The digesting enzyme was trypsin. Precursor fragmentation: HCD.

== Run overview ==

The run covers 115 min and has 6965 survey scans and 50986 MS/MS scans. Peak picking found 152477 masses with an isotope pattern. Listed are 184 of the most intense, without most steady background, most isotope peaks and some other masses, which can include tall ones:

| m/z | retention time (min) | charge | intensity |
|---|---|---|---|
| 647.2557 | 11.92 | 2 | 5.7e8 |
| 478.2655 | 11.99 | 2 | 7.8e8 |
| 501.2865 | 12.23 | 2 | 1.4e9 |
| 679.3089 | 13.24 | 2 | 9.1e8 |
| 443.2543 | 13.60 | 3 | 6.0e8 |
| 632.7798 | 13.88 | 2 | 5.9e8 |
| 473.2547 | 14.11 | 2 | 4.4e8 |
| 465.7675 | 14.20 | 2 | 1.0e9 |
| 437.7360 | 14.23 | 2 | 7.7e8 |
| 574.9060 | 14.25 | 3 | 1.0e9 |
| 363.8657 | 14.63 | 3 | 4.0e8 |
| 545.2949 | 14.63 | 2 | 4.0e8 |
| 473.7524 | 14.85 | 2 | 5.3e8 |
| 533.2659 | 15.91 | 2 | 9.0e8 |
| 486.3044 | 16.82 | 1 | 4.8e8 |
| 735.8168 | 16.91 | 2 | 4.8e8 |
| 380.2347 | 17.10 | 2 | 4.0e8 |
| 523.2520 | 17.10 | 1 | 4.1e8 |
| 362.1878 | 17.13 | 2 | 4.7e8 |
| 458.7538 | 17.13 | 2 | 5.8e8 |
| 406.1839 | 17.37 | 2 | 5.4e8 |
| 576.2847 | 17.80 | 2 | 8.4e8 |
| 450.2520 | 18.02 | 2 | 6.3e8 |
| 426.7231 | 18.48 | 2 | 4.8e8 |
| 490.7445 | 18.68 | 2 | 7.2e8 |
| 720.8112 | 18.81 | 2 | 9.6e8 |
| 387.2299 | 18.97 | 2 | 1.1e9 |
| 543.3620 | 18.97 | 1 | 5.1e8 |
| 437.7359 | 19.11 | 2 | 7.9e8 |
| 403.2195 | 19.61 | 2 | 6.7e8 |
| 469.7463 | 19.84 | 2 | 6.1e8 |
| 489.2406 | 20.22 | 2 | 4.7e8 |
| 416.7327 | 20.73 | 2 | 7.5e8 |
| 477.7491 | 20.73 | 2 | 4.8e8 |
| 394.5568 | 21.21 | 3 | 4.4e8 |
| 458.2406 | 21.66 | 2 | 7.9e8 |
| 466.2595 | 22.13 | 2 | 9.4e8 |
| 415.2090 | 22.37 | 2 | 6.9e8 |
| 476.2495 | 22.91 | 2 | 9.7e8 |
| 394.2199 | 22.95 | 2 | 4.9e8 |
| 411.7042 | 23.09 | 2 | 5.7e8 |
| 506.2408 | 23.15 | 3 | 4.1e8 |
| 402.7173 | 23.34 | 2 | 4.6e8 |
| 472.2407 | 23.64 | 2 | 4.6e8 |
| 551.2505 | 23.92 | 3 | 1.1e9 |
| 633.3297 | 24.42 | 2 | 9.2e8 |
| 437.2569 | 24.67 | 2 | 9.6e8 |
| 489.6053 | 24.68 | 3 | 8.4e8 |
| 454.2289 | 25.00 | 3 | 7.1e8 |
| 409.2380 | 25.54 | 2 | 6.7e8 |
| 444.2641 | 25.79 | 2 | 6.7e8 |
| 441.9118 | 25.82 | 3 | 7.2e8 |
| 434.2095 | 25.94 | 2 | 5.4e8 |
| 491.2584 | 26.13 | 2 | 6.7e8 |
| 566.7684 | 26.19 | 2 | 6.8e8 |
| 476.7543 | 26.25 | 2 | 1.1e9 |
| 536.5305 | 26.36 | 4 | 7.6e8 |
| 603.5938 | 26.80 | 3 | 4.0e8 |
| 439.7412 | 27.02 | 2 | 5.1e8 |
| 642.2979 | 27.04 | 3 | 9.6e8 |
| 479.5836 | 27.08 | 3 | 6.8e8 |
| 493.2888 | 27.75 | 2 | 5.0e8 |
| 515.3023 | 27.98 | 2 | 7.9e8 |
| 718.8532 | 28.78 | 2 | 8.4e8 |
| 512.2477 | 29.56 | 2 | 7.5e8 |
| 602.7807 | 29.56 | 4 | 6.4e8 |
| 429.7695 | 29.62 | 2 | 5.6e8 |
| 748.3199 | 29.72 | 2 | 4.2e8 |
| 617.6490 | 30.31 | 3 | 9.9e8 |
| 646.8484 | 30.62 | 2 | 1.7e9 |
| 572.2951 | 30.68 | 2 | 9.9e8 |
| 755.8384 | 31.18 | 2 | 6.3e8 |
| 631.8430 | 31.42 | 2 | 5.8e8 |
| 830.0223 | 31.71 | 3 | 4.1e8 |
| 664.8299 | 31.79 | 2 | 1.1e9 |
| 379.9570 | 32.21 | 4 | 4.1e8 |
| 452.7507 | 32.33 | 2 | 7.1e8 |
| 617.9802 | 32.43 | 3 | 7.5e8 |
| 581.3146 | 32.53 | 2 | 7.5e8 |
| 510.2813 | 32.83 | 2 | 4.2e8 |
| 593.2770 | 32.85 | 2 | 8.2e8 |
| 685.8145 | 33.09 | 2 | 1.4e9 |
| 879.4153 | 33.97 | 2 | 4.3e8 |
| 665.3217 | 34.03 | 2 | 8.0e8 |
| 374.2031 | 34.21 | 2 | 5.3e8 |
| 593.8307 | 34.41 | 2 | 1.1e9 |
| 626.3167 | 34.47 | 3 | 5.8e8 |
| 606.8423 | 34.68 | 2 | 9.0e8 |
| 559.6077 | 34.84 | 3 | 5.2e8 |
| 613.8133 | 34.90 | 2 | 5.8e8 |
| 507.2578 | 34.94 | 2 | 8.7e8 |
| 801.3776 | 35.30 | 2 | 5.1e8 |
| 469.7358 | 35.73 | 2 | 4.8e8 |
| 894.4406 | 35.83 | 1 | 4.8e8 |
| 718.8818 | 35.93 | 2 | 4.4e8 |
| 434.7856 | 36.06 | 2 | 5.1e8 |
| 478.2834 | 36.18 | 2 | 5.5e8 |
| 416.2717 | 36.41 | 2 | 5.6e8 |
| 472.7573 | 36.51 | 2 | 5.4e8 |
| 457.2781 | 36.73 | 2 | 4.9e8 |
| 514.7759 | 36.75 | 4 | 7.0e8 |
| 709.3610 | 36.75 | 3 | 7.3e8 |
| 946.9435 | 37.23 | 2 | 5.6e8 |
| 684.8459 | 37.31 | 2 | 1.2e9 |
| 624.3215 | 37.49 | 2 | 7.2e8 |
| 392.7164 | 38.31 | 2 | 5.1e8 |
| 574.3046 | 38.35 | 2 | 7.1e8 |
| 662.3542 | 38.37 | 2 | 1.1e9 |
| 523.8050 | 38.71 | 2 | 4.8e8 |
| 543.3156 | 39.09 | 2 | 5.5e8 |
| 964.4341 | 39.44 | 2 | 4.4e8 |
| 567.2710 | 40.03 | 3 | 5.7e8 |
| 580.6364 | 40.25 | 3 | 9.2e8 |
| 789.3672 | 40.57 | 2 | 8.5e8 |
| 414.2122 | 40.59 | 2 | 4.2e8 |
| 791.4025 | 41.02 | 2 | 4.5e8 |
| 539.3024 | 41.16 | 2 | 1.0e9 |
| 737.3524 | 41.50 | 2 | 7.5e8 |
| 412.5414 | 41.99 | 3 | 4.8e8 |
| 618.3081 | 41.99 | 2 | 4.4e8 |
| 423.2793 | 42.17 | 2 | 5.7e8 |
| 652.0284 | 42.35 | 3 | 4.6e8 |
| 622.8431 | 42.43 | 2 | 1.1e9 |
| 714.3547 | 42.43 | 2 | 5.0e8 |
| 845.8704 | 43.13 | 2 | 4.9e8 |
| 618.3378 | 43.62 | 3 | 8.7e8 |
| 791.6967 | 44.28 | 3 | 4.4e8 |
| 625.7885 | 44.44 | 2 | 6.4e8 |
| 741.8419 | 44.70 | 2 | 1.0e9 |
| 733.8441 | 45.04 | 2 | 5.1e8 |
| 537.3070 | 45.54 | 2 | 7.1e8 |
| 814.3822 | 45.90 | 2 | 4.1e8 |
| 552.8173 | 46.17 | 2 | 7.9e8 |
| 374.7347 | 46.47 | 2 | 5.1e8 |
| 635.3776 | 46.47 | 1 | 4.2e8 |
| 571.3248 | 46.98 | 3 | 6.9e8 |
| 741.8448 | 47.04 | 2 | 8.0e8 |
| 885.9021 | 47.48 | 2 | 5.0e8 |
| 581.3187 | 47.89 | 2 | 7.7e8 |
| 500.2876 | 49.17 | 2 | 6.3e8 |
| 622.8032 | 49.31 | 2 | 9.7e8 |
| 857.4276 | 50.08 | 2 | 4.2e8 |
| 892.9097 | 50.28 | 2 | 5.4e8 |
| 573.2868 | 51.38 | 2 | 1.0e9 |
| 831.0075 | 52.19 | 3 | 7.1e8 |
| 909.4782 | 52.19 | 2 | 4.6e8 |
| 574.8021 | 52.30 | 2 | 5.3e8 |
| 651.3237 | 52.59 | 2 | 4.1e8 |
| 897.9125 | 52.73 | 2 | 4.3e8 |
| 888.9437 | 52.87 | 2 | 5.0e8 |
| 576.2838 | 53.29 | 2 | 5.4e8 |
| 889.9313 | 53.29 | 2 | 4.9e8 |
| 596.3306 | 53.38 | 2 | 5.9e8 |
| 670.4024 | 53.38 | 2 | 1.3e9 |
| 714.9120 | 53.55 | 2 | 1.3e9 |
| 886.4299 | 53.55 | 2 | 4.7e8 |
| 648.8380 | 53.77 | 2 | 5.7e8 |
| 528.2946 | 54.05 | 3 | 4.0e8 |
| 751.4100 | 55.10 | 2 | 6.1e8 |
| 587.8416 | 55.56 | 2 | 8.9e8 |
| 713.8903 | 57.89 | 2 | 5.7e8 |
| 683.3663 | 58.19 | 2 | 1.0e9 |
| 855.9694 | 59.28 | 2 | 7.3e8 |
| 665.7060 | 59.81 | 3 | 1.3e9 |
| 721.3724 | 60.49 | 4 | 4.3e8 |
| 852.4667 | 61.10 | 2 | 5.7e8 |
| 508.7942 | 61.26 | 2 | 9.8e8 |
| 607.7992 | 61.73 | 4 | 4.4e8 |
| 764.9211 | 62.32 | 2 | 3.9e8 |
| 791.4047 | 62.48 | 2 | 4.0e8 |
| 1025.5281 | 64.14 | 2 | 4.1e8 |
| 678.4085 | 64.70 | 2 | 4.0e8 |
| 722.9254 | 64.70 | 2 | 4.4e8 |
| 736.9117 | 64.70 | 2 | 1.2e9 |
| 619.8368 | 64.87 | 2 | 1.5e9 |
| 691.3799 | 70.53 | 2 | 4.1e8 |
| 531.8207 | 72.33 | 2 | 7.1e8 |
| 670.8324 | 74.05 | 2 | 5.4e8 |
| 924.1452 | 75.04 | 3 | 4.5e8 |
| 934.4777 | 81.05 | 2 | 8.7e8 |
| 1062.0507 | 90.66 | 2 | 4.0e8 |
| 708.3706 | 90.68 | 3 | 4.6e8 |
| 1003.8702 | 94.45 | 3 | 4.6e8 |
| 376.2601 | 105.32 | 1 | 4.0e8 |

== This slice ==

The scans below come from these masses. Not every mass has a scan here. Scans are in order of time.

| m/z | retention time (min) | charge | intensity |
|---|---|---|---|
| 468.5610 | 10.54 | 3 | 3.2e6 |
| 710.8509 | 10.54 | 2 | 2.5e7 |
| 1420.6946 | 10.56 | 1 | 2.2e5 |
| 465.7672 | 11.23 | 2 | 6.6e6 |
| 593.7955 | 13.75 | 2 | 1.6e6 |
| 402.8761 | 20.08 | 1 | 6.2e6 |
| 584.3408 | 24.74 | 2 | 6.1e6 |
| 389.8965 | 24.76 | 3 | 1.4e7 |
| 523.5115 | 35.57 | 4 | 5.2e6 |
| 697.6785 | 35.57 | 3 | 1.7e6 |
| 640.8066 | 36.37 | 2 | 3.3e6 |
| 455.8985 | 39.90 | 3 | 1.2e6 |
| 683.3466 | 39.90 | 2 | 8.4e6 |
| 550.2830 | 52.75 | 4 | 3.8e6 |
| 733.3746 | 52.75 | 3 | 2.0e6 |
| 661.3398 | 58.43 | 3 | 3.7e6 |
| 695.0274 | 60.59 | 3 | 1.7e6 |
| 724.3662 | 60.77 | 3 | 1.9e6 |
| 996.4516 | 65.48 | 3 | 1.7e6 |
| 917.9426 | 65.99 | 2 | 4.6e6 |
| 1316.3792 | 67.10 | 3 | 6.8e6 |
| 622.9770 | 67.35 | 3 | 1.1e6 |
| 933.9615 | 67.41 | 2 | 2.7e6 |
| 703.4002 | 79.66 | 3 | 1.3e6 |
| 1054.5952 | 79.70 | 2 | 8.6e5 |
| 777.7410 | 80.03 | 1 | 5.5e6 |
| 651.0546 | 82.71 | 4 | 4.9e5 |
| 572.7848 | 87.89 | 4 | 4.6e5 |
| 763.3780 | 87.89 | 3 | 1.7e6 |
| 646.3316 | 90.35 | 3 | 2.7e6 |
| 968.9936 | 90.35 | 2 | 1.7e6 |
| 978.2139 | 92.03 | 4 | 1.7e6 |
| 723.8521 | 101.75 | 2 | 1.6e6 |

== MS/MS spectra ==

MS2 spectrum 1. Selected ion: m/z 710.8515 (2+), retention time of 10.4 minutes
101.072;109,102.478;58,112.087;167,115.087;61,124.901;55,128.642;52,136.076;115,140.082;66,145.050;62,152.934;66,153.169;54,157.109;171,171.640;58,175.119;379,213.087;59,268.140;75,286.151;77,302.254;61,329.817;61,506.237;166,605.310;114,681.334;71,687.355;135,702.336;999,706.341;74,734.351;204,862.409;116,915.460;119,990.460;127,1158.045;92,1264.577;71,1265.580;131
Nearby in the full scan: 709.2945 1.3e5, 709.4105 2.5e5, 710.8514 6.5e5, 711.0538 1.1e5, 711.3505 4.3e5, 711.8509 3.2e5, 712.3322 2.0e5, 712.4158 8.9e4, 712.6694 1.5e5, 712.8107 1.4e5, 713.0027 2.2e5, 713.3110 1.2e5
First choice: RGYEVEQQQQR
Probability correct: 99%
Other contenders: -
Ions assigned: 175.119 (y1); 687.355 (y5); 915.460 (y7); 1264.577 (y10); 506.237 (b4); 605.310 (b5); 734.351 (b6); 862.409 (b7); 990.460 (b8); 157.109 (y1-18); 286.151 (y2-17); 702.336 (precursor-17(2+)); 101.072 (immonium Q); 112.087 (immonium R-17); 136.076 (immonium Y)

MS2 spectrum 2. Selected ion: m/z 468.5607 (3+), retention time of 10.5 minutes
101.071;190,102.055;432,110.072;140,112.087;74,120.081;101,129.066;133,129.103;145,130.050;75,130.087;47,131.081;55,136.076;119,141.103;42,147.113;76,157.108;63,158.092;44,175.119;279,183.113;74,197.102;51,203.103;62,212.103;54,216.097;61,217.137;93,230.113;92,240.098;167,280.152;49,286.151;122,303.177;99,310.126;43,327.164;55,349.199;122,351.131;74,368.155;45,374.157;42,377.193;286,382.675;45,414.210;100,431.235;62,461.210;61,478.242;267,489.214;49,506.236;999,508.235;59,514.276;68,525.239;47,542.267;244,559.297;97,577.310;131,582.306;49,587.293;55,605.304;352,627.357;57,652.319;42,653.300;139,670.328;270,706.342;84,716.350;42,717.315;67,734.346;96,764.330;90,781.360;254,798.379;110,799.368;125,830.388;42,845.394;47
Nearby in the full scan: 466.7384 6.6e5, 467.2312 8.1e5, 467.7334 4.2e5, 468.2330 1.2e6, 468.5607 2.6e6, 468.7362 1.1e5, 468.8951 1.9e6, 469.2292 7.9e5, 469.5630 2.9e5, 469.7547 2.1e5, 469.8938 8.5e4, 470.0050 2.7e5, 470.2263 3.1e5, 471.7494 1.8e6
Relative to scan 1, the neutral mass is about 17.03 Da lighter. The peaks in common include that scan's b4, b5, b6 and y1. Shifted by that mass: that scan's y5 to 670.328.
First choice: RGYEVEQ(-nh3)QQQR
Probability correct: 60%
Other contenders: RGYEVEQQ(-nh3)QQR (prob. 25%)
The fragments leave the site open.
Ions assigned, taking the likeliest candidate: 175.119 (y1); 303.177 (y2); 431.235 (y3); 559.297 (y4); 280.152 (y4(2+)); 670.328 (y5); 799.368 (y6); 377.193 (b3); 506.236 (b4); 605.304 (b5); 734.346 (b6); 157.108 (y1-18); 158.092 (y1-17); 286.151 (y2-17); 414.210 (y3-17); 542.267 (y4-17); 653.300 (y5-17); 781.360 (y6-18); 197.102 (b2-17); 489.214 (b4-17); 587.293 (b5-18); 717.315 (b6-17); 349.199 (a3); 478.242 (a4); 577.310 (a5); 212.103 (int Q(-nh3)Q-28); 240.098 (int Q(-nh3)Q); 368.155 (int Q(-nh3)QQ); 101.071 (immonium Q); 102.055 (immonium E); 112.087 (immonium R-17); 136.076 (immonium Y)

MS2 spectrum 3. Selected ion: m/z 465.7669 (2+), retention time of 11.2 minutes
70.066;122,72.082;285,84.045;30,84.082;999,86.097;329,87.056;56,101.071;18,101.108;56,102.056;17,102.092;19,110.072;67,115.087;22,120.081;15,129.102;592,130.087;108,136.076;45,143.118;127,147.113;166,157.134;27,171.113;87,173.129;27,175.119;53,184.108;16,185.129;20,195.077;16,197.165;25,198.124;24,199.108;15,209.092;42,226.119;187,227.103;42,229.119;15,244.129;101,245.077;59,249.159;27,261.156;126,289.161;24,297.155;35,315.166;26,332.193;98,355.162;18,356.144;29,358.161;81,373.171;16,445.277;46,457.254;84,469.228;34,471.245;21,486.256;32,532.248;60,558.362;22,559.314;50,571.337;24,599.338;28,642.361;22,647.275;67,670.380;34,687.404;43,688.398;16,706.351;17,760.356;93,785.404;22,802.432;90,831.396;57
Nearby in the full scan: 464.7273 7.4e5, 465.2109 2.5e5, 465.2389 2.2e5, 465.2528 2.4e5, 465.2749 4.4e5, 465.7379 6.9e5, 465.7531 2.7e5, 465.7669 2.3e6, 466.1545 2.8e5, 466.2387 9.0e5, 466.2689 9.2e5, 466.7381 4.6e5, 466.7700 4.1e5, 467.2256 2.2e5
First choice: KDELLANK
Probability correct: 99%
Other contenders: -
Ions assigned: 147.113 (y1); 261.156 (y2); 332.193 (y3); 445.277 (y4); 558.362 (y5); 687.404 (y6); 802.432 (y7); 244.129 (b2); 373.171 (b3); 486.256 (b4); 599.338 (b5); 670.380 (b6); 129.102 (y1-18); 130.087 (y1-17); 315.166 (y3-17); 785.404 (y7-17); 226.119 (b2-18); 227.103 (b2-17); 355.162 (b3-18); 356.144 (b3-17); 469.228 (b4-17); 101.108 (a1); 457.254 (precursor-17(2+)); 358.161 (int DEL); 471.245 (int DELL); 84.045 (immonium E-18); 84.082 (immonium K-17); 86.097 (immonium L/I); 87.056 (immonium N); 102.056 (immonium E)

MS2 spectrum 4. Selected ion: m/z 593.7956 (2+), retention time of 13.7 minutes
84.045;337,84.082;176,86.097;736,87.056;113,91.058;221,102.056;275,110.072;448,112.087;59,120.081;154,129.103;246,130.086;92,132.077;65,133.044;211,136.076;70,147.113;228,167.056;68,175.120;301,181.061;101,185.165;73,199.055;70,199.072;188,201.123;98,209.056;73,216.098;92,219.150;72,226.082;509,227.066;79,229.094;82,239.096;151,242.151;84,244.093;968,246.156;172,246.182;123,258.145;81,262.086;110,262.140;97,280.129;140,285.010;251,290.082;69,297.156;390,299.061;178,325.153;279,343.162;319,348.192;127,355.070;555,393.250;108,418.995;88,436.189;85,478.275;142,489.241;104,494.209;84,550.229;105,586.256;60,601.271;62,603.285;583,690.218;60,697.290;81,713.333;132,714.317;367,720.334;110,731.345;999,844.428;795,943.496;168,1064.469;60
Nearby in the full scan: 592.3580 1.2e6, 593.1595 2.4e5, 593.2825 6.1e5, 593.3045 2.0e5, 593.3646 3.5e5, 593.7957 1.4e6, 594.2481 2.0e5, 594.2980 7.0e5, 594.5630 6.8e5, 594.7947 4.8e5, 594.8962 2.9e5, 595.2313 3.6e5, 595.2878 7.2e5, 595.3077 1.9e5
First choice: ENVIQNNEAR
Probability correct: 99%
Other contenders: -
Ions assigned: 175.120 (y1); 246.156 (y2); 489.241 (y4); 603.285 (y5); 731.345 (y6); 844.428 (y7); 943.496 (y8); 244.093 (b2); 343.162 (b3); 586.256 (y5-17); 713.333 (y6-18); 714.317 (y6-17); 226.082 (b2-18); 227.066 (b2-17); 325.153 (b3-18); 102.056 (a1); 216.098 (a2); 229.094 (int NN); 242.151 (int IQ); 84.045 (immonium E-18); 86.097 (immonium L/I); 87.056 (immonium N); 112.087 (immonium R-17)
Looks chimeric with: C(cam)EC(cam)MHNTEGLNC(cam)EK, 3+, precursor 594.56. Ions: 147.113 (y1); 290.082 (b2); 436.189 (y3); 550.229 (y4); 720.334 (y6); 1064.469 (y9)

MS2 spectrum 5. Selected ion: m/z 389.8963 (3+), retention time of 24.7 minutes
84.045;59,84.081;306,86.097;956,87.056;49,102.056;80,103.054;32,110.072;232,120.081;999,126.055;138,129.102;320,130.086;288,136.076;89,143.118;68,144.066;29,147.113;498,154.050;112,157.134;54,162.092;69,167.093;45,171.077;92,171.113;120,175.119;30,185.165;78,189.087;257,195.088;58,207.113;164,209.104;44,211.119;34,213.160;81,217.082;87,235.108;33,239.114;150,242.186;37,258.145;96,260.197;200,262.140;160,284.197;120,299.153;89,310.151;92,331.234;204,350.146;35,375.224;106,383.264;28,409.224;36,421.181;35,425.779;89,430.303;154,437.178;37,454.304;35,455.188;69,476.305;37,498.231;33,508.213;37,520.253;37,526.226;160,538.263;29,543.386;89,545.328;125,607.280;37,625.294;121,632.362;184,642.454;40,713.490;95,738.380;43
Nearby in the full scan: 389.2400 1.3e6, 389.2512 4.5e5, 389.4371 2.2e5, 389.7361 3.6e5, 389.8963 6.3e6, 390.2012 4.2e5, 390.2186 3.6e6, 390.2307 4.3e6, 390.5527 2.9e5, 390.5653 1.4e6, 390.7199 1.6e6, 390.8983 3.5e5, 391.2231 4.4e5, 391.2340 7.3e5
First choice: SETHAVIVALK
Probability correct: 99%
Other contenders: -
Ions assigned: 147.113 (y1); 260.197 (y2); 331.234 (y3); 430.303 (y4); 543.386 (y5); 642.454 (y6); 713.490 (y7); 425.779 (y8(2+)); 476.305 (y9(2+)); 217.082 (b2); 455.188 (b4); 526.226 (b5); 625.294 (b6); 738.380 (b7); 129.102 (y1-18); 130.086 (y1-17); 242.186 (y2-18); 437.178 (b4-18); 508.213 (b5-18); 607.280 (b6-18); 189.087 (a2); 498.231 (a5); 143.118 (int AV-28); 171.113 (int AV); 185.165 (int VI-28); 209.104 (int HA); 211.119 (int TH-28); 213.160 (int VI); 239.114 (int TH); 284.197 (int AVI); 310.151 (int THA); 383.264 (int AVIV); 84.045 (immonium E-18); 84.081 (immonium K-17); 86.097 (immonium L/I); 102.056 (immonium E); 110.072 (immonium H)

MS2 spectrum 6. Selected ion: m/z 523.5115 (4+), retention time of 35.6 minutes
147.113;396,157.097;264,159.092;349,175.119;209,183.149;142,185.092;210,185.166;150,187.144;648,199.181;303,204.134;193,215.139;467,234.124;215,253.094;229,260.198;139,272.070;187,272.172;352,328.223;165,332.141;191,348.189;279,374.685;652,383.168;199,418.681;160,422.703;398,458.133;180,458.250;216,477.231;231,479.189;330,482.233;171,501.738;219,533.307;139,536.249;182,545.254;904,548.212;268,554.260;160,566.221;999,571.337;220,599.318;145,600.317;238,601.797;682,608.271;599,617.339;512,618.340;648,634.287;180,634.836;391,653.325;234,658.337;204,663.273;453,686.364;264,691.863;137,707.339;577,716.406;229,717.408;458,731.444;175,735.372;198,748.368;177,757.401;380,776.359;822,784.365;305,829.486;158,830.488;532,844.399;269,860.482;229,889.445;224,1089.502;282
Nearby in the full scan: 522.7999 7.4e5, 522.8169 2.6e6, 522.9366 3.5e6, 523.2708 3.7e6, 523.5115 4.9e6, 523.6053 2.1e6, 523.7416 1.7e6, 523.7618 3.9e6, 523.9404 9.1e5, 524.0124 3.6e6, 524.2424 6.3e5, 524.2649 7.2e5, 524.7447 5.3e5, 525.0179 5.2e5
First choice: SPEHDPIILSGTHVMEGSGK
Probability correct: 99%
Other contenders: -
Ions assigned: 147.113 (y1); 204.134 (y2); 348.189 (y4); 477.231 (y5); 608.271 (y6); 707.339 (y7); 844.399 (y8); 422.703 (y8(2+)); 501.738 (y10(2+)); 1089.502 (y11); 545.254 (y11(2+)); 601.797 (y12(2+)); 658.337 (y13(2+)); 185.092 (b2); 566.221 (b5); 663.273 (b6); 332.141 (b6(2+)); 776.359 (b7); 889.445 (b8); 536.249 (y11-18(2+)); 548.212 (b5-18); 157.097 (a2); 748.368 (a7); 253.094 (int HD); 383.168 (int SGTH); 479.189 (int PEHD)
Looks chimeric with: TLLVGGLQSR, 2+, precursor 522.32. Ions: 175.119 (y1); 215.139 (b2); 328.223 (b3); 617.339 (y6); 716.406 (y7); 829.486 (y8)

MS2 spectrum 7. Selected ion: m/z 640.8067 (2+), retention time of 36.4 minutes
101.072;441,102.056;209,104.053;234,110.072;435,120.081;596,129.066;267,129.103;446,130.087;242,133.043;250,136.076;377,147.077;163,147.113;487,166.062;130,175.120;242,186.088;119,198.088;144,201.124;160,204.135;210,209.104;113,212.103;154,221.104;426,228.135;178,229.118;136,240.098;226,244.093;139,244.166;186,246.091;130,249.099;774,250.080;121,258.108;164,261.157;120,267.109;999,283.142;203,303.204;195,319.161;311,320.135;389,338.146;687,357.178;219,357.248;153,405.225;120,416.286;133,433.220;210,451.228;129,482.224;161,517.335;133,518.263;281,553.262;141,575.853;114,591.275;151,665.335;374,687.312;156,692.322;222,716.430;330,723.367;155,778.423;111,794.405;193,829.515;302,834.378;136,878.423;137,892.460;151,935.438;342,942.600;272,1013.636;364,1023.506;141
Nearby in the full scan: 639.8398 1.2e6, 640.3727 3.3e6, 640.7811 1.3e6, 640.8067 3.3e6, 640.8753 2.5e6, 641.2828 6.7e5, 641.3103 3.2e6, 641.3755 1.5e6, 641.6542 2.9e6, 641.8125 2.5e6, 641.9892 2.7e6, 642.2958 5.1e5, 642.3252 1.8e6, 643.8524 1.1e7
First choice: EQMNLFTNQR
Probability correct: 99%
Other contenders: -
Ions assigned: 175.120 (y1); 518.263 (y4); 665.335 (y5); 778.423 (y6); 892.460 (y7); 1023.506 (y8); 258.108 (b2); 240.098 (b2-18); 102.056 (a1); 101.072 (immonium Q); 104.053 (immonium M); 120.081 (immonium F)
Looks chimeric with: EHALLAQTLGVK, 2+, precursor 640.37. Ions: 147.113 (y1); 267.109 (b2); 303.204 (y3); 338.146 (b3); 416.286 (y4); 451.228 (b4); 517.335 (y5); 716.430 (y7); 829.515 (y8); 942.600 (y9); 1013.636 (y10)

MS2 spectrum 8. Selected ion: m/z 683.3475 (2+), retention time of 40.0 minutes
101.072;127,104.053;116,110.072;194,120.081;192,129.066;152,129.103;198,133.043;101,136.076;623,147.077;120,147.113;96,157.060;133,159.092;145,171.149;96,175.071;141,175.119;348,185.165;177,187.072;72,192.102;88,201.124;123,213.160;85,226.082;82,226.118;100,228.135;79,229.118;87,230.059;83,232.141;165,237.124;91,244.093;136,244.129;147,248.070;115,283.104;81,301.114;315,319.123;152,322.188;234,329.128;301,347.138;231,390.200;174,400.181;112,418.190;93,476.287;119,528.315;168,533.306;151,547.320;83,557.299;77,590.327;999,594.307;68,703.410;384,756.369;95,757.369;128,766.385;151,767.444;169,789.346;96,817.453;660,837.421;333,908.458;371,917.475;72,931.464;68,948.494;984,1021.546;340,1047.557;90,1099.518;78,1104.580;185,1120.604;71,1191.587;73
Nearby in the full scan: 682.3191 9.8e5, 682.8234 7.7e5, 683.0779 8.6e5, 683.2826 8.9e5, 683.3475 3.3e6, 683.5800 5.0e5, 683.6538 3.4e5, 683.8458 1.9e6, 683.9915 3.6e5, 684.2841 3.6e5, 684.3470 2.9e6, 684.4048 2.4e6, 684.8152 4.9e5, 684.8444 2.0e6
First choice: SSSGVMNLGGSLTR
Probability correct: 99%
Other contenders: -
Ions assigned: 175.119 (y1); 476.287 (y4); 533.306 (y5); 590.327 (y6); 703.410 (y7); 817.453 (y8); 948.494 (y9); 1047.557 (y10); 1104.580 (y11); 175.071 (b2); 319.123 (b4); 418.190 (b5); 931.464 (y9-17); 157.060 (b2-18); 244.093 (b3-18); 301.114 (b4-18); 400.181 (b5-18); 147.077 (a2); 390.200 (a5); 201.124 (int SL); 226.118 (int SGV-18); 228.135 (int NL); 244.129 (int SGV); 104.053 (immonium M)

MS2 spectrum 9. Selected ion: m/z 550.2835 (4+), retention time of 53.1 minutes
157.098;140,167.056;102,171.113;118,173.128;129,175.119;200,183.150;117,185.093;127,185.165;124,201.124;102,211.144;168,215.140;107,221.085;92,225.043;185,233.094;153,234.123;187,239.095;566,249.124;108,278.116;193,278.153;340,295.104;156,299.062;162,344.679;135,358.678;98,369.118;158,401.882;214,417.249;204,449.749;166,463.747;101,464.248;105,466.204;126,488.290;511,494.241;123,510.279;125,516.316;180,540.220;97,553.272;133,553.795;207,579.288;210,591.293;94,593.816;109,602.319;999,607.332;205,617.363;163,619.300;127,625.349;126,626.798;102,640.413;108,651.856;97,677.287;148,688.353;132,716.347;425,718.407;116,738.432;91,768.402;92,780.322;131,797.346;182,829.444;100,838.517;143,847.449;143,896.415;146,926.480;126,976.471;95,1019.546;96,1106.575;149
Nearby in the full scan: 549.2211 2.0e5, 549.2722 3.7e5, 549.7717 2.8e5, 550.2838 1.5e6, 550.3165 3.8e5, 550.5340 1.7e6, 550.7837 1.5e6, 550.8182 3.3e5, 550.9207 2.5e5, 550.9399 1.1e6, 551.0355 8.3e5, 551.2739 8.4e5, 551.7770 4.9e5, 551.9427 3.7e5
First choice: YNFDSLGVVPSSGHLHPLMK
Probability correct: 99%
Other contenders: -
Ions assigned: 278.153 (y2); 488.290 (y4); 625.349 (y5); 738.432 (y6); 1019.546 (y9); 510.279 (y9(2+)); 1106.575 (y10); 553.795 (y10(2+)); 602.319 (y11(2+)); 401.882 (y11(3+)); 651.856 (y12(2+)); 278.116 (b2); 797.346 (b7); 896.415 (b8); 780.322 (b7-17); 466.204 (int PSSGH); 579.288 (int PSSGHL)

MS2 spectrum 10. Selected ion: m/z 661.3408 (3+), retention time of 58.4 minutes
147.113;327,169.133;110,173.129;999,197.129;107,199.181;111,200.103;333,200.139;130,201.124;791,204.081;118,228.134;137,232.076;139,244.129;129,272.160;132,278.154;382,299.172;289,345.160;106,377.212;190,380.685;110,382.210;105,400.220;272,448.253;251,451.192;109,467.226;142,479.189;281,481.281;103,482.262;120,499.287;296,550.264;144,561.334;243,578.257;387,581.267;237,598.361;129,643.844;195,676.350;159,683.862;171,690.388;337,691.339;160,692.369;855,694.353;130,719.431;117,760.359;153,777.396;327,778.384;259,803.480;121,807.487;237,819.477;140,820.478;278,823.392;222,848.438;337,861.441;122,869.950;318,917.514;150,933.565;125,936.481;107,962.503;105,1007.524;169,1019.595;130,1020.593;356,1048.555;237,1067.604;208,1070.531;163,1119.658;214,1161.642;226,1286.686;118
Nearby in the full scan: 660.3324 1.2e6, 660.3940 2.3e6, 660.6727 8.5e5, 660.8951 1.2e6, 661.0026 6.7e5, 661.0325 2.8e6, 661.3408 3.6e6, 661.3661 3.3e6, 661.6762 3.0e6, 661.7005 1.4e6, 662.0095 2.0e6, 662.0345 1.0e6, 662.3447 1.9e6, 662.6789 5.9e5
First choice: SGVPEDHVLSIATDLATEK
Probability correct: 90%
Other contenders: -
Ions assigned: 147.113 (y1); 676.350 (y6); 777.396 (y7); 848.438 (y8); 1048.555 (y10); 1161.642 (y11); 869.950 (y16(2+)); 244.129 (b3); 272.160 (y5-18(2+)); 690.388 (y13-18(2+)); 861.441 (y16-17(2+)); 479.189 (int PEDH); 578.257 (int PEDHV); 691.339 (int PEDHVL)

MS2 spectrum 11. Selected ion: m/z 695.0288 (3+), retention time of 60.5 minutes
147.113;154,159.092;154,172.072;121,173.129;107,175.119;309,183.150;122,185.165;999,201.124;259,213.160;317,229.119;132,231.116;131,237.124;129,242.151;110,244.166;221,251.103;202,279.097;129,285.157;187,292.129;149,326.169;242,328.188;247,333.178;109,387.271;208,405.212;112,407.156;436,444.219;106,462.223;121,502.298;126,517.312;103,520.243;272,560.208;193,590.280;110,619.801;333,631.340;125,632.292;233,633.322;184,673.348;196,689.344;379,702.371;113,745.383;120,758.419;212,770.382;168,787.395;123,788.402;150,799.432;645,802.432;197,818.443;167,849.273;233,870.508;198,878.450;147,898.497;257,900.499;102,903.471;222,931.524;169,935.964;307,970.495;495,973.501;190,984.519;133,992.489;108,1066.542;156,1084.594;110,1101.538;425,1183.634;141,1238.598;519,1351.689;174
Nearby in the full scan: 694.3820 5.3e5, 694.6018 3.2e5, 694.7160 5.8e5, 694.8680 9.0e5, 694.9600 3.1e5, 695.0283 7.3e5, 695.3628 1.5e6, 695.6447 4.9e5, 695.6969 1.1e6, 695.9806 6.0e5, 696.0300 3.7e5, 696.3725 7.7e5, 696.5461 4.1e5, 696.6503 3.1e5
First choice: VIDYQLIHMGNPAEDLVR
Probability correct: 95%
Other contenders: -
Ions assigned: 175.119 (y1); 387.271 (y3); 502.298 (y4); 631.340 (y5); 702.371 (y6); 799.432 (y7); 970.495 (y9); 1101.538 (y10); 1238.598 (y11); 619.801 (y11(2+)); 1351.689 (y12); 878.450 (y15(2+)); 935.964 (y16(2+)); 992.489 (y17(2+)); 213.160 (b2); 328.188 (b3); 788.402 (y14-17(2+)); 185.165 (a2); 689.344 (precursor-17(3+)); 172.072 (int GN); 201.124 (int ID-28); 229.119 (int ID); 242.151 (int QL); 251.103 (int DY-28); 279.097 (int DY); 292.129 (int YQ); 405.212 (int YQL); 407.156 (int DYQ); 520.243 (int IDYQ)

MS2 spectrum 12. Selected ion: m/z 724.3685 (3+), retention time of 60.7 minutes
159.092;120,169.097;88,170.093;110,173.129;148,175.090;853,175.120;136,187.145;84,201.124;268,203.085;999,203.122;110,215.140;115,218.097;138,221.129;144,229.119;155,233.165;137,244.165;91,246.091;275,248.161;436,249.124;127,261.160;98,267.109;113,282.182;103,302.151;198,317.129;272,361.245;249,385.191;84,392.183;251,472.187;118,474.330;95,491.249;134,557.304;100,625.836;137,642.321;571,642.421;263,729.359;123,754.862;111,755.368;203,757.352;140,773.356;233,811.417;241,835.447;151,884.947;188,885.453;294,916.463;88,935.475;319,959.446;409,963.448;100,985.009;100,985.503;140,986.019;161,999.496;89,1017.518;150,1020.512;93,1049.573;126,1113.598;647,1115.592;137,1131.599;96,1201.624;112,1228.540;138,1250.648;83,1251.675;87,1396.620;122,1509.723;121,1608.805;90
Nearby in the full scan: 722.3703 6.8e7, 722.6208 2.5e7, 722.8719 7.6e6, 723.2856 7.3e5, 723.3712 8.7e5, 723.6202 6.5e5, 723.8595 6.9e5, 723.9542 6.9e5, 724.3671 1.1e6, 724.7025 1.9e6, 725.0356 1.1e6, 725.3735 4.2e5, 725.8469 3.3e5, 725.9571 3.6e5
First choice: AMVTFIEEHPNEMPAILTK
Probability correct: 99%
Other contenders: -
Ions assigned: 248.161 (y2); 361.245 (y3); 474.330 (y4); 642.421 (y6); 1113.598 (y10); 557.304 (y10(2+)); 1250.648 (y11); 625.836 (y11(2+)); 811.417 (y14(2+)); 884.947 (y15(2+)); 935.475 (y16(2+)); 985.009 (y17(2+)); 203.085 (b2); 302.151 (b3); 385.191 (b4-18); 175.090 (a2); 169.097 (int PA); 173.129 (int VT-28); 187.145 (int LT-28); 201.124 (int VT); 215.140 (int LT); 221.129 (int TF-28); 233.165 (int FI-28); 249.124 (int TF); 261.160 (int FI); 267.109 (int EH); 282.182 (int PAI); 472.187 (int PNEM); 491.249 (int TFIE); 885.453 (y15(2+) M+1); 985.503 (y17(2+) M+1)

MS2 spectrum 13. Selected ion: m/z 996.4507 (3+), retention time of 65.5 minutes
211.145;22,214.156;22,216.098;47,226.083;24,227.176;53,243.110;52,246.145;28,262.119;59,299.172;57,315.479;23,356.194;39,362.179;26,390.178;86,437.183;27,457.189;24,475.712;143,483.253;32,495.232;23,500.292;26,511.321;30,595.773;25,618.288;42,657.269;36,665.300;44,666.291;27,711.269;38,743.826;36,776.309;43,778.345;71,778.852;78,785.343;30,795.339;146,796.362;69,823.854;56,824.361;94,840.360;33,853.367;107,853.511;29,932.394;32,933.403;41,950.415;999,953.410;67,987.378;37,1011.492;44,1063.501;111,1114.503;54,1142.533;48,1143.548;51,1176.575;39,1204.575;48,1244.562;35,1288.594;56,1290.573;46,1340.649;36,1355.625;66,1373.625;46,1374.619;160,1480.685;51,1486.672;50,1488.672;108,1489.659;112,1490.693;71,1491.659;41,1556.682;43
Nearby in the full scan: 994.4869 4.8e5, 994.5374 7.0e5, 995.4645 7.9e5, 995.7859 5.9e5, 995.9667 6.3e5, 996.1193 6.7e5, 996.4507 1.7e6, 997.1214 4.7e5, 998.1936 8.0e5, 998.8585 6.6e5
First choice: LITTAMDHQMTENC(cam)YLIPGMGNFGDR via the M+2 peak
Probability correct: 90%
Other contenders: -
Ions assigned: 665.300 (y6); 853.367 (y8); 950.415 (y9); 475.712 (y9(2+)); 1063.501 (y10); 1176.575 (y11); 227.176 (b2); 1011.492 (b9); 1142.533 (b10); 1486.672 (b13); 823.854 (b14(2+)); 953.410 (b16-17(2+)); 211.145 (int IP); 262.119 (int NF); 437.183 (int C(cam)YL); 457.189 (int PGMGN); 824.361 (b14(2+) M+1)

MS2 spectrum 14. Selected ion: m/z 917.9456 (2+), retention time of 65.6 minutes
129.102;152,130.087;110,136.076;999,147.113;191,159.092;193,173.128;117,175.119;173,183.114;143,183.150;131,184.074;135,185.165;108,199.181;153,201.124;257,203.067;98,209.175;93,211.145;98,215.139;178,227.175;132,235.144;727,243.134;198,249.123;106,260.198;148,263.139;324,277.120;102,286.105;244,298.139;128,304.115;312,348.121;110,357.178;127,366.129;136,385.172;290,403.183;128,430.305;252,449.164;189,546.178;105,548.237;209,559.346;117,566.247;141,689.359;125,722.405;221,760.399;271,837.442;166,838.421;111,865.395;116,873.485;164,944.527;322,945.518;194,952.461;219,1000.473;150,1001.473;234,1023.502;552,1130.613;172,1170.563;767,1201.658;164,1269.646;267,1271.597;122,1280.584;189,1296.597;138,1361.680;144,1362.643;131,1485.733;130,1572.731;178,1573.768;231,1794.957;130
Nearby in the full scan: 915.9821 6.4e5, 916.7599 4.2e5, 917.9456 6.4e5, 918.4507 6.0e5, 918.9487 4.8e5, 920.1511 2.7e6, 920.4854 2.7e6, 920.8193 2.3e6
First choice: VYSDTVFADDYEGLLK
Probability correct: 99%
Other contenders: -
Ions assigned: 147.113 (y1); 260.198 (y2); 430.305 (y4); 559.346 (y5); 722.405 (y6); 837.442 (y7); 952.461 (y8); 1023.502 (y9); 1170.563 (y10); 1269.646 (y11); 1485.733 (y13); 1572.731 (y14); 263.139 (b2); 566.247 (b5); 129.102 (y1-18); 130.087 (y1-17); 548.237 (b5-18); 865.395 (b8-18); 235.144 (a2); 173.128 (int TV-28); 183.114 (int TV-18); 199.181 (int LL-28); 201.124 (int TV); 203.067 (int SD); 227.175 (int LL); 286.105 (int SDT-18); 304.115 (int SDT); 348.121 (int YSD-18); 366.129 (int YSD); 403.183 (int SDTV); 449.164 (int FADD); 136.076 (immonium Y)

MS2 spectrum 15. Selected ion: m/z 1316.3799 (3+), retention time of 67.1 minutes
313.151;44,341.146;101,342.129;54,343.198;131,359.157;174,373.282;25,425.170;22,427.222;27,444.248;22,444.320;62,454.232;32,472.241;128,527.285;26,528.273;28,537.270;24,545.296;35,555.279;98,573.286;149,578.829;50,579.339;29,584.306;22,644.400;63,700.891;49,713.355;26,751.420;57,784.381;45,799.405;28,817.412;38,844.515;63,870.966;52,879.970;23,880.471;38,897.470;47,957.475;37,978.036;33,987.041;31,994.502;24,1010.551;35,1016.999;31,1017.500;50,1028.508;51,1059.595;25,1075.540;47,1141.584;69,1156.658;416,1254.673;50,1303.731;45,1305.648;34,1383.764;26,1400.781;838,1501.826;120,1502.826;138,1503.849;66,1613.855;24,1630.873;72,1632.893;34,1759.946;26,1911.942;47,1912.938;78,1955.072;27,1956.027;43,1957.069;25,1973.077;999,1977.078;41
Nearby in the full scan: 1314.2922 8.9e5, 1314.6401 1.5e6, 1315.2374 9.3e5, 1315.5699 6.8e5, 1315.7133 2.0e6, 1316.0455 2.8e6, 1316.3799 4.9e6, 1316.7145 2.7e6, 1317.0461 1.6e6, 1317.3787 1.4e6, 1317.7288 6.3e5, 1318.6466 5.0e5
First choice: no reliable match

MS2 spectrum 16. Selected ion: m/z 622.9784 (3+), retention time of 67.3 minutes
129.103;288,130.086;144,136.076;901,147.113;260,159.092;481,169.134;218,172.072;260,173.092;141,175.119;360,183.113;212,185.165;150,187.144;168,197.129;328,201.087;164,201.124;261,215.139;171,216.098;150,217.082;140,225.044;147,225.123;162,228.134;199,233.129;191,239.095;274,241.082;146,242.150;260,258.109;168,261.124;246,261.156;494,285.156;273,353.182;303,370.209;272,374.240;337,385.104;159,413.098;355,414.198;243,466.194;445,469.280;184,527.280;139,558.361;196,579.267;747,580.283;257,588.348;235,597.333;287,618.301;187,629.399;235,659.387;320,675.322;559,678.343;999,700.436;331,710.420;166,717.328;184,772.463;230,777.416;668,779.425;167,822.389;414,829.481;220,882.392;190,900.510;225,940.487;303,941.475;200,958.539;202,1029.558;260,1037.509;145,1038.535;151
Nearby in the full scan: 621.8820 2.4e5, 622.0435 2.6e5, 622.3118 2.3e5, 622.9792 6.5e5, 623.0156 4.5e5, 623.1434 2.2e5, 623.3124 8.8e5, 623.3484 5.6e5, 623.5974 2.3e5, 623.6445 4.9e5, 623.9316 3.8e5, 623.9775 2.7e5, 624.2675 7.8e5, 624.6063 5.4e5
First choice: NGIELTDSPYVVLC(cam)MR
Probability correct: 99%
Other contenders: -
Ions assigned: 175.119 (y1); 466.194 (y3); 579.267 (y4); 678.343 (y5); 777.416 (y6); 940.487 (y7); 1037.509 (y8); 172.072 (b2); 285.156 (b3); 414.198 (b4); 527.280 (b5); 136.076 (immonium Y)

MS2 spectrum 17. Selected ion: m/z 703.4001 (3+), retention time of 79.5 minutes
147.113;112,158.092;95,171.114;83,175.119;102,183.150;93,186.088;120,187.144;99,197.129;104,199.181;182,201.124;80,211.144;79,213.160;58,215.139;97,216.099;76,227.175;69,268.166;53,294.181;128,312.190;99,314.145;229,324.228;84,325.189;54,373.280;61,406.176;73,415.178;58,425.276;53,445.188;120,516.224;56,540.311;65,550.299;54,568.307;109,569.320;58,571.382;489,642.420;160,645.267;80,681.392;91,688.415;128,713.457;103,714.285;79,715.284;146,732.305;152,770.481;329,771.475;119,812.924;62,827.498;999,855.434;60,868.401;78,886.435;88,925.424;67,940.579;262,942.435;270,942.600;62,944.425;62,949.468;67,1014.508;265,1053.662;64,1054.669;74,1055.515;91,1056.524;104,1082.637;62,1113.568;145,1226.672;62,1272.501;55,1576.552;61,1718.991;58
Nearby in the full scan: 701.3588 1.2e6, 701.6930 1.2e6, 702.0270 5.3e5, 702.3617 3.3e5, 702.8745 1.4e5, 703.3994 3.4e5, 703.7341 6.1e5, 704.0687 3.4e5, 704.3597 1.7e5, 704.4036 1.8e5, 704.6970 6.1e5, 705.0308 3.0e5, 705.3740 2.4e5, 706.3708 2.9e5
First choice: NAQMAESPLLLIGGAAPTLLK
Probability correct: 99%
Other contenders: -
Ions assigned: 147.113 (y1); 373.280 (y3); 187.144 (y3(2+)); 571.382 (y5); 642.420 (y6); 713.457 (y7); 770.481 (y8); 827.498 (y9); 940.579 (y10); 1053.662 (y11); 186.088 (b2); 314.145 (b3); 445.188 (b4); 516.224 (b5); 645.267 (b6); 732.305 (b7); 942.435 (b9); 1055.515 (b10); 714.285 (b7-18); 158.092 (a2); 171.114 (int IG); 183.150 (int PL-28); 197.129 (int TL-18); 199.181 (int LL-28); 211.144 (int PL); 215.139 (int TL); 227.175 (int LL); 294.181 (int PTL-18); 312.190 (int PTL); 324.228 (int PLL); 425.276 (int PTLL); 1054.669 (y11 M+1); 1056.524 (b10 M+1)

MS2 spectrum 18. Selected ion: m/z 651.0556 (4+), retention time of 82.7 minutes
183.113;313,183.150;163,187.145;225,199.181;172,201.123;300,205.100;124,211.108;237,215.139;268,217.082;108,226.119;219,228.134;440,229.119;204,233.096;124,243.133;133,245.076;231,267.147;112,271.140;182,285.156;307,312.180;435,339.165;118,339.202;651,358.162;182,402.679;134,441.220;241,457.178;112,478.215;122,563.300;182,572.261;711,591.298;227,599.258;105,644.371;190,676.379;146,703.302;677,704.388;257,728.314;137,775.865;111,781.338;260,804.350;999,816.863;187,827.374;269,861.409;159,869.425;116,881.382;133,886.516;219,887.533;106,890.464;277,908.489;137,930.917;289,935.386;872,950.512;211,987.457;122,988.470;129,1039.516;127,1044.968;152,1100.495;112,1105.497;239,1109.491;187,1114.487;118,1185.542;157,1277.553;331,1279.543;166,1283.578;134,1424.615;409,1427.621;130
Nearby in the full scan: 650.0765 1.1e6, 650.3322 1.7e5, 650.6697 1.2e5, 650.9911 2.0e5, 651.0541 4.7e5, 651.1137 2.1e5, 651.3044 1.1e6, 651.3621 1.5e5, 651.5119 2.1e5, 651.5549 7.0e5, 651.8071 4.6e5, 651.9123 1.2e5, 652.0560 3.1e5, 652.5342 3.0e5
First choice: LNGVEDIVEAHFGDAVMTMMEHR
Probability correct: 99%
Other contenders: -
Ions assigned: 312.180 (y2); 441.220 (y3); 572.261 (y4); 703.302 (y5); 804.350 (y6); 402.679 (y6(2+)); 935.386 (y7); 1105.497 (y9); 1277.553 (y11); 1424.615 (y12); 781.338 (y13(2+)); 816.863 (y14(2+)); 881.382 (y15(2+)); 930.917 (y16(2+)); 987.457 (y17(2+)); 1044.968 (y18(2+)); 1109.491 (y19(2+)); 228.134 (b2); 285.156 (b3); 1100.495 (y19-18(2+)); 211.108 (b2-17); 267.147 (b3-18); 775.865 (b15-17(2+)); 201.123 (int VE-28); 205.100 (int MT-28); 217.082 (int ED-28); 229.119 (int VE); 233.096 (int MT); 245.076 (int ED); 271.140 (int NGV); 358.162 (int EDI)

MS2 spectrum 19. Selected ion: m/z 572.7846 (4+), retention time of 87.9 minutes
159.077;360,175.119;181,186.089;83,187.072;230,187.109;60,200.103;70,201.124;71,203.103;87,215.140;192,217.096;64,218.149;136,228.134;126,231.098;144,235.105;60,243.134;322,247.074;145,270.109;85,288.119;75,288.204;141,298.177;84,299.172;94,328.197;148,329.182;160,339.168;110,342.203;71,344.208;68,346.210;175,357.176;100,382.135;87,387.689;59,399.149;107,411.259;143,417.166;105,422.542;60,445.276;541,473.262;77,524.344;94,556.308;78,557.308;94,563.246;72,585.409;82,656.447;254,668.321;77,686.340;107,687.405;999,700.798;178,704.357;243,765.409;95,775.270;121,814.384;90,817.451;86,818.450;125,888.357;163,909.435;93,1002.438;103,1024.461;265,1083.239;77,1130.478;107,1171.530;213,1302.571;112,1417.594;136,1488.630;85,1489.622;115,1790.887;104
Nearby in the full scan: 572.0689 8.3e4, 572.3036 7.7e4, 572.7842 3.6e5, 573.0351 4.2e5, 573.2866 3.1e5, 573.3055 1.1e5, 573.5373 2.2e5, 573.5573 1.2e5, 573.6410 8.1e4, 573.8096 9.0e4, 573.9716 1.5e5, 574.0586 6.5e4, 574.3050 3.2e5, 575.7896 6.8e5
First choice: DATEILHEDFMDAILEVQAK
Probability correct: 99%
Other contenders: -
Ions assigned: 218.149 (y2); 346.210 (y3); 445.276 (y4); 687.405 (y6); 344.208 (y6(2+)); 187.072 (b2); 288.119 (b3); 417.166 (b4); 909.435 (b8); 1024.461 (b9); 1171.530 (b10); 1302.571 (b11); 1417.594 (b12); 1488.630 (b13); 201.124 (y2-17); 328.197 (y3-18); 329.182 (y3-17); 556.308 (y5-18); 814.384 (y14-18(2+)); 270.109 (b3-18); 399.149 (b4-18); 159.077 (a2); 200.103 (int QA); 203.103 (int TE-28); 215.140 (int EI-28); 228.134 (int VQ); 231.098 (int TE); 243.134 (int EI); 247.074 (int MD); 299.172 (int VQA); 339.168 (int EVQ-18); 342.203 (int LEV); 357.176 (int EVQ); 382.135 (int HED); 1489.622 (b13 M+1)

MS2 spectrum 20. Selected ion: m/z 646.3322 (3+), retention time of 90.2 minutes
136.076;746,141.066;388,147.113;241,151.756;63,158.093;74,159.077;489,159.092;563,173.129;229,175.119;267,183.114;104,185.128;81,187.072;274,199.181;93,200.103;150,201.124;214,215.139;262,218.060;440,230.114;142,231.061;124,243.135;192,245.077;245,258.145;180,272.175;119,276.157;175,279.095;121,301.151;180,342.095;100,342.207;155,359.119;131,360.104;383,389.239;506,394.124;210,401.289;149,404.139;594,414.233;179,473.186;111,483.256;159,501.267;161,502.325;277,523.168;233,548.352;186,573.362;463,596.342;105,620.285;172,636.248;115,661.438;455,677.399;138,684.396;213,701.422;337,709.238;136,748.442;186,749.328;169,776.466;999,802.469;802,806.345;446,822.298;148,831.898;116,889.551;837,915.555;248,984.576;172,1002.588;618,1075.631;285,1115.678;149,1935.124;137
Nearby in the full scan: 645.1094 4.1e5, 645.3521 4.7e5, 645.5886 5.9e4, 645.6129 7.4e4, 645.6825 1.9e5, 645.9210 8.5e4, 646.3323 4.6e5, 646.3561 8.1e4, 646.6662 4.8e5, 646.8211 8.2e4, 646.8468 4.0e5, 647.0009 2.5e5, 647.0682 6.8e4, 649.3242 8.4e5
First choice: GEYDDEILSLTQAILEK
Probability correct: 99%
Other contenders: -
Ions assigned: 147.113 (y1); 276.157 (y2); 389.239 (y3); 502.325 (y4); 573.362 (y5); 701.422 (y6); 802.469 (y7); 915.555 (y8); 1002.588 (y9); 1115.678 (y10); 187.072 (b2); 709.238 (b6); 258.145 (y2-18); 684.396 (y6-17); 342.207 (y6-18(2+)); 984.576 (y9-18); 159.077 (a2); 301.151 (int TQA); 342.095 (int DDE-18); 360.104 (int DDE); 394.124 (int YDD); 414.233 (int LTQA); 473.186 (int DDEI); 523.168 (int EYDD); 136.076 (immonium Y)
Looks chimeric with: C(cam)GWIDLFLLR, 2+, precursor 646.85. Ions: 175.119 (y1); 218.060 (b2); 401.289 (y3); 404.139 (b3); 661.438 (y5); 776.466 (y6); 889.551 (y7); 1075.631 (y8)

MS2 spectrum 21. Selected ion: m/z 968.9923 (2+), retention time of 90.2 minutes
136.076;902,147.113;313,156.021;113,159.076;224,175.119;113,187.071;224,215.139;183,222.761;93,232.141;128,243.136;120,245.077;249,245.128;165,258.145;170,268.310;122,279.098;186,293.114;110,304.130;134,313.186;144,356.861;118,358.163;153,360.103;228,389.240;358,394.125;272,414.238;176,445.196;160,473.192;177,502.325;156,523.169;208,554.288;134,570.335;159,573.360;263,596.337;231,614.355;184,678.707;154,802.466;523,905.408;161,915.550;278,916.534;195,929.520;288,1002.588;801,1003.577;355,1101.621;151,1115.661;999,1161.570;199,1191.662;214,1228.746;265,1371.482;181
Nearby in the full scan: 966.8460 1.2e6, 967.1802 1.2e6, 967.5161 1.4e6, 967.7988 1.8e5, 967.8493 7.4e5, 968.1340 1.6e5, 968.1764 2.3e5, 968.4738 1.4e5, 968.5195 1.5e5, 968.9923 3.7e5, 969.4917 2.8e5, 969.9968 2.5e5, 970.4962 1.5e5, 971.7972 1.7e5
Same neutral mass as scan 20, at another charge and at about the same time. Shared peaks include that scan's y1, y3, y4, y5, y7, y8, y9 and y10.
First choice: GEYDDEILSLTQAILEK
Probability correct: 99%
Other contenders: -
Ions assigned: 147.113 (y1); 389.240 (y3); 502.325 (y4); 573.360 (y5); 802.466 (y7); 915.550 (y8); 1002.588 (y9); 1115.661 (y10); 1228.746 (y11); 187.071 (b2); 258.145 (y2-18); 159.076 (a2); 215.139 (int LT); 243.136 (int EI); 245.077 (int DE); 279.098 (int YD); 293.114 (int EY); 313.186 (int QAI); 358.163 (int DEI); 360.103 (int DDE); 394.125 (int YDD); 414.238 (int LTQA); 523.169 (int EYDD); 136.076 (immonium Y)

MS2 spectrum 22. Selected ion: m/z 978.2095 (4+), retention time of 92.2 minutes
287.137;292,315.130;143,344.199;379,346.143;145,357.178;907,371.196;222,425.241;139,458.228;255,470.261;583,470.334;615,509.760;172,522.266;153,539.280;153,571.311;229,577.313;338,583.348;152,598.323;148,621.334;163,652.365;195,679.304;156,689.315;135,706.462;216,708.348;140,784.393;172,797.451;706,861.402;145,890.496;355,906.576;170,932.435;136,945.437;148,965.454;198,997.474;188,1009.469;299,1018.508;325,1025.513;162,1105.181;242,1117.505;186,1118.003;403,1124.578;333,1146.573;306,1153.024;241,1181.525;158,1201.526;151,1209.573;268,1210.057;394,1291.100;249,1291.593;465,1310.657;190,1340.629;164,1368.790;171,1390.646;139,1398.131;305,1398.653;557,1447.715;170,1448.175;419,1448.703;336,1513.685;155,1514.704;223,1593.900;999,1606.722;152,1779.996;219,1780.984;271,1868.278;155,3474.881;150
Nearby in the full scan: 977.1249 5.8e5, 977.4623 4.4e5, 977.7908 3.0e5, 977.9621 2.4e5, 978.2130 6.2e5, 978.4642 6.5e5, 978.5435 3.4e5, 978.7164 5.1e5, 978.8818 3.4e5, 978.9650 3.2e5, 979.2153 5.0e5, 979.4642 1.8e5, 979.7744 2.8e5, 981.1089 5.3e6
First choice: GLADQLTNAMVDVYLASQEHFTQDDQPHYVYSPR via the M+1 peak
Probability correct: 25%
Other contenders: GLADQLTNAMVDVYLASQEHFTQ(deam)DDQPHYVYSPR (prob. 20%); GLADQLTN(deam)AMVDVYLASQEHFTQDDQPHYVYSPR (prob. 10%); GLADQLTNAMVDVYLASQ(deam)EHFTQDDQPHYVYSPR (prob. 10%)
Ions assigned, taking the likeliest candidate: 522.266 (y4); 621.334 (y5); 784.393 (y6); 1018.508 (y8); 509.760 (y8(2+)); 1146.573 (y9); 945.437 (y15(2+)); 1117.505 (y18(2+)); 1153.024 (y19(2+)); 1209.573 (y20(2+)); 1291.100 (y21(2+)); 1340.629 (y22(2+)); 1398.131 (y23(2+)); 932.435 (y23(3+)); 965.454 (y24(3+)); 357.178 (b4); 598.323 (b6); 997.474 (b10-18); 1310.657 (b13-18); 287.137 (int TNA); 315.130 (int ADQ); 346.143 (int MVD); 458.228 (int DQLT); 1118.003 (y18(2+) M+1); 1291.593 (y21(2+) M+1)

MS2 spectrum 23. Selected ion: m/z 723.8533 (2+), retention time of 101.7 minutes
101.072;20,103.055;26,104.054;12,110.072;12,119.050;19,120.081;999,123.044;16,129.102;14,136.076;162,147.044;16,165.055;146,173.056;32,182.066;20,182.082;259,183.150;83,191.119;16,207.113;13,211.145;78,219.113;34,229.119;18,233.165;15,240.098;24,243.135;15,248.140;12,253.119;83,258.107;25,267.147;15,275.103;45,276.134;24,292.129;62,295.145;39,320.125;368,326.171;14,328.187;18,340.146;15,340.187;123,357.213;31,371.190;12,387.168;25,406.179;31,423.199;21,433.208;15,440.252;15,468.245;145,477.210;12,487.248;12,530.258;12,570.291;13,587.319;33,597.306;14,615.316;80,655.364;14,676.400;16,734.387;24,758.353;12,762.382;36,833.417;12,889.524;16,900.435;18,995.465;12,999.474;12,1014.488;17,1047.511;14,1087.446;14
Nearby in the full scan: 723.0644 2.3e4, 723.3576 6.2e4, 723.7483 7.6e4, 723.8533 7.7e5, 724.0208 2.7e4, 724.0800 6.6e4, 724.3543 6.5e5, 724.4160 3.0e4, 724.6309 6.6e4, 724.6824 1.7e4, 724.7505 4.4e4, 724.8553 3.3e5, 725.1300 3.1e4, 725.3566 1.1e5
First choice: DGFIPLEQFFAY
Probability correct: 99%
Other contenders: -
Ions assigned: 182.082 (y1); 253.119 (y2); 1014.488 (y8); 173.056 (b2); 320.125 (b3); 433.208 (b4); 530.258 (b5); 900.435 (b8); 1047.511 (b9); 292.129 (a3); 183.150 (int IP-28); 191.119 (int FA-28); 211.145 (int IP); 219.113 (int FA); 240.098 (int EQ-18); 243.135 (int LE); 248.140 (int QF-28); 258.107 (int EQ); 267.147 (int FF-28); 276.134 (int QF); 295.145 (int FF); 340.187 (int PLE); 371.190 (int LEQ); 423.199 (int QFF); 468.245 (int PLEQ); 615.316 (int PLEQF); 762.382 (int PLEQFF); 101.072 (immonium Q); 120.081 (immonium F); 136.076 (immonium Y)

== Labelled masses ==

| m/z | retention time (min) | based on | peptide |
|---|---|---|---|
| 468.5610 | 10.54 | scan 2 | RGYEVEQ(-nh3)QQQR (site uncertain) |
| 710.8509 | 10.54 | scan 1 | RGYEVEQQQQR |
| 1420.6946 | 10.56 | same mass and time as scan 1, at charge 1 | RGYEVEQQQQR |
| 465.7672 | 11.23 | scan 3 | KDELLANK |
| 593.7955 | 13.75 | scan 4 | ENVIQNNEAR |
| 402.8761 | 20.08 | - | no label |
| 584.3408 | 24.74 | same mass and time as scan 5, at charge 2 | SETHAVIVALK |
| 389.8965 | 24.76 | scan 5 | SETHAVIVALK |
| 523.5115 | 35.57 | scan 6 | SPEHDPIILSGTHVMEGSGK |
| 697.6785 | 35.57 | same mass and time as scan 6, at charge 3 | SPEHDPIILSGTHVMEGSGK |
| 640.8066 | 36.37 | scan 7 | EQMNLFTNQR |
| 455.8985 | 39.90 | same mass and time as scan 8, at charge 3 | SSSGVMNLGGSLTR |
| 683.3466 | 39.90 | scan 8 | SSSGVMNLGGSLTR |
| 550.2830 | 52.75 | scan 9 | YNFDSLGVVPSSGHLHPLMK |
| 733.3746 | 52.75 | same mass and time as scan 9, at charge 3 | YNFDSLGVVPSSGHLHPLMK |
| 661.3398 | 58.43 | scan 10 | SGVPEDHVLSIATDLATEK |
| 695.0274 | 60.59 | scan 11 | VIDYQLIHMGNPAEDLVR |
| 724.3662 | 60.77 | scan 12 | AMVTFIEEHPNEMPAILTK |
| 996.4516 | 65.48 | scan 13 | LITTAMDHQMTENC(cam)YLIPGMGNFGDR via the M+2 peak |
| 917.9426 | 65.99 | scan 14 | VYSDTVFADDYEGLLK |
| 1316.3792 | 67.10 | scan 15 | no label |
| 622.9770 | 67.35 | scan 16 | NGIELTDSPYVVLC(cam)MR |
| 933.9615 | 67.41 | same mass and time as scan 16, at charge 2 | NGIELTDSPYVVLC(cam)MR |
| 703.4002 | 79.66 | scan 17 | NAQMAESPLLLIGGAAPTLLK |
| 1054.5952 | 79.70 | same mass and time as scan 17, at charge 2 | NAQMAESPLLLIGGAAPTLLK |
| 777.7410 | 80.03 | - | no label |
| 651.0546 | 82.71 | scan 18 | LNGVEDIVEAHFGDAVMTMMEHR |
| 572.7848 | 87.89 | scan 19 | DATEILHEDFMDAILEVQAK |
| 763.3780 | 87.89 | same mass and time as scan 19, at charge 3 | DATEILHEDFMDAILEVQAK |
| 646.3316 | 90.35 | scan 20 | GEYDDEILSLTQAILEK |
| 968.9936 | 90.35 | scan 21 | GEYDDEILSLTQAILEK |
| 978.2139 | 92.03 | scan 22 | GLADQLTNAMVDVYLASQEHFTQDDQPHYVYSPR via the M+1 peak (only a guess) |
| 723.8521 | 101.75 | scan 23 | DGFIPLEQFFAY |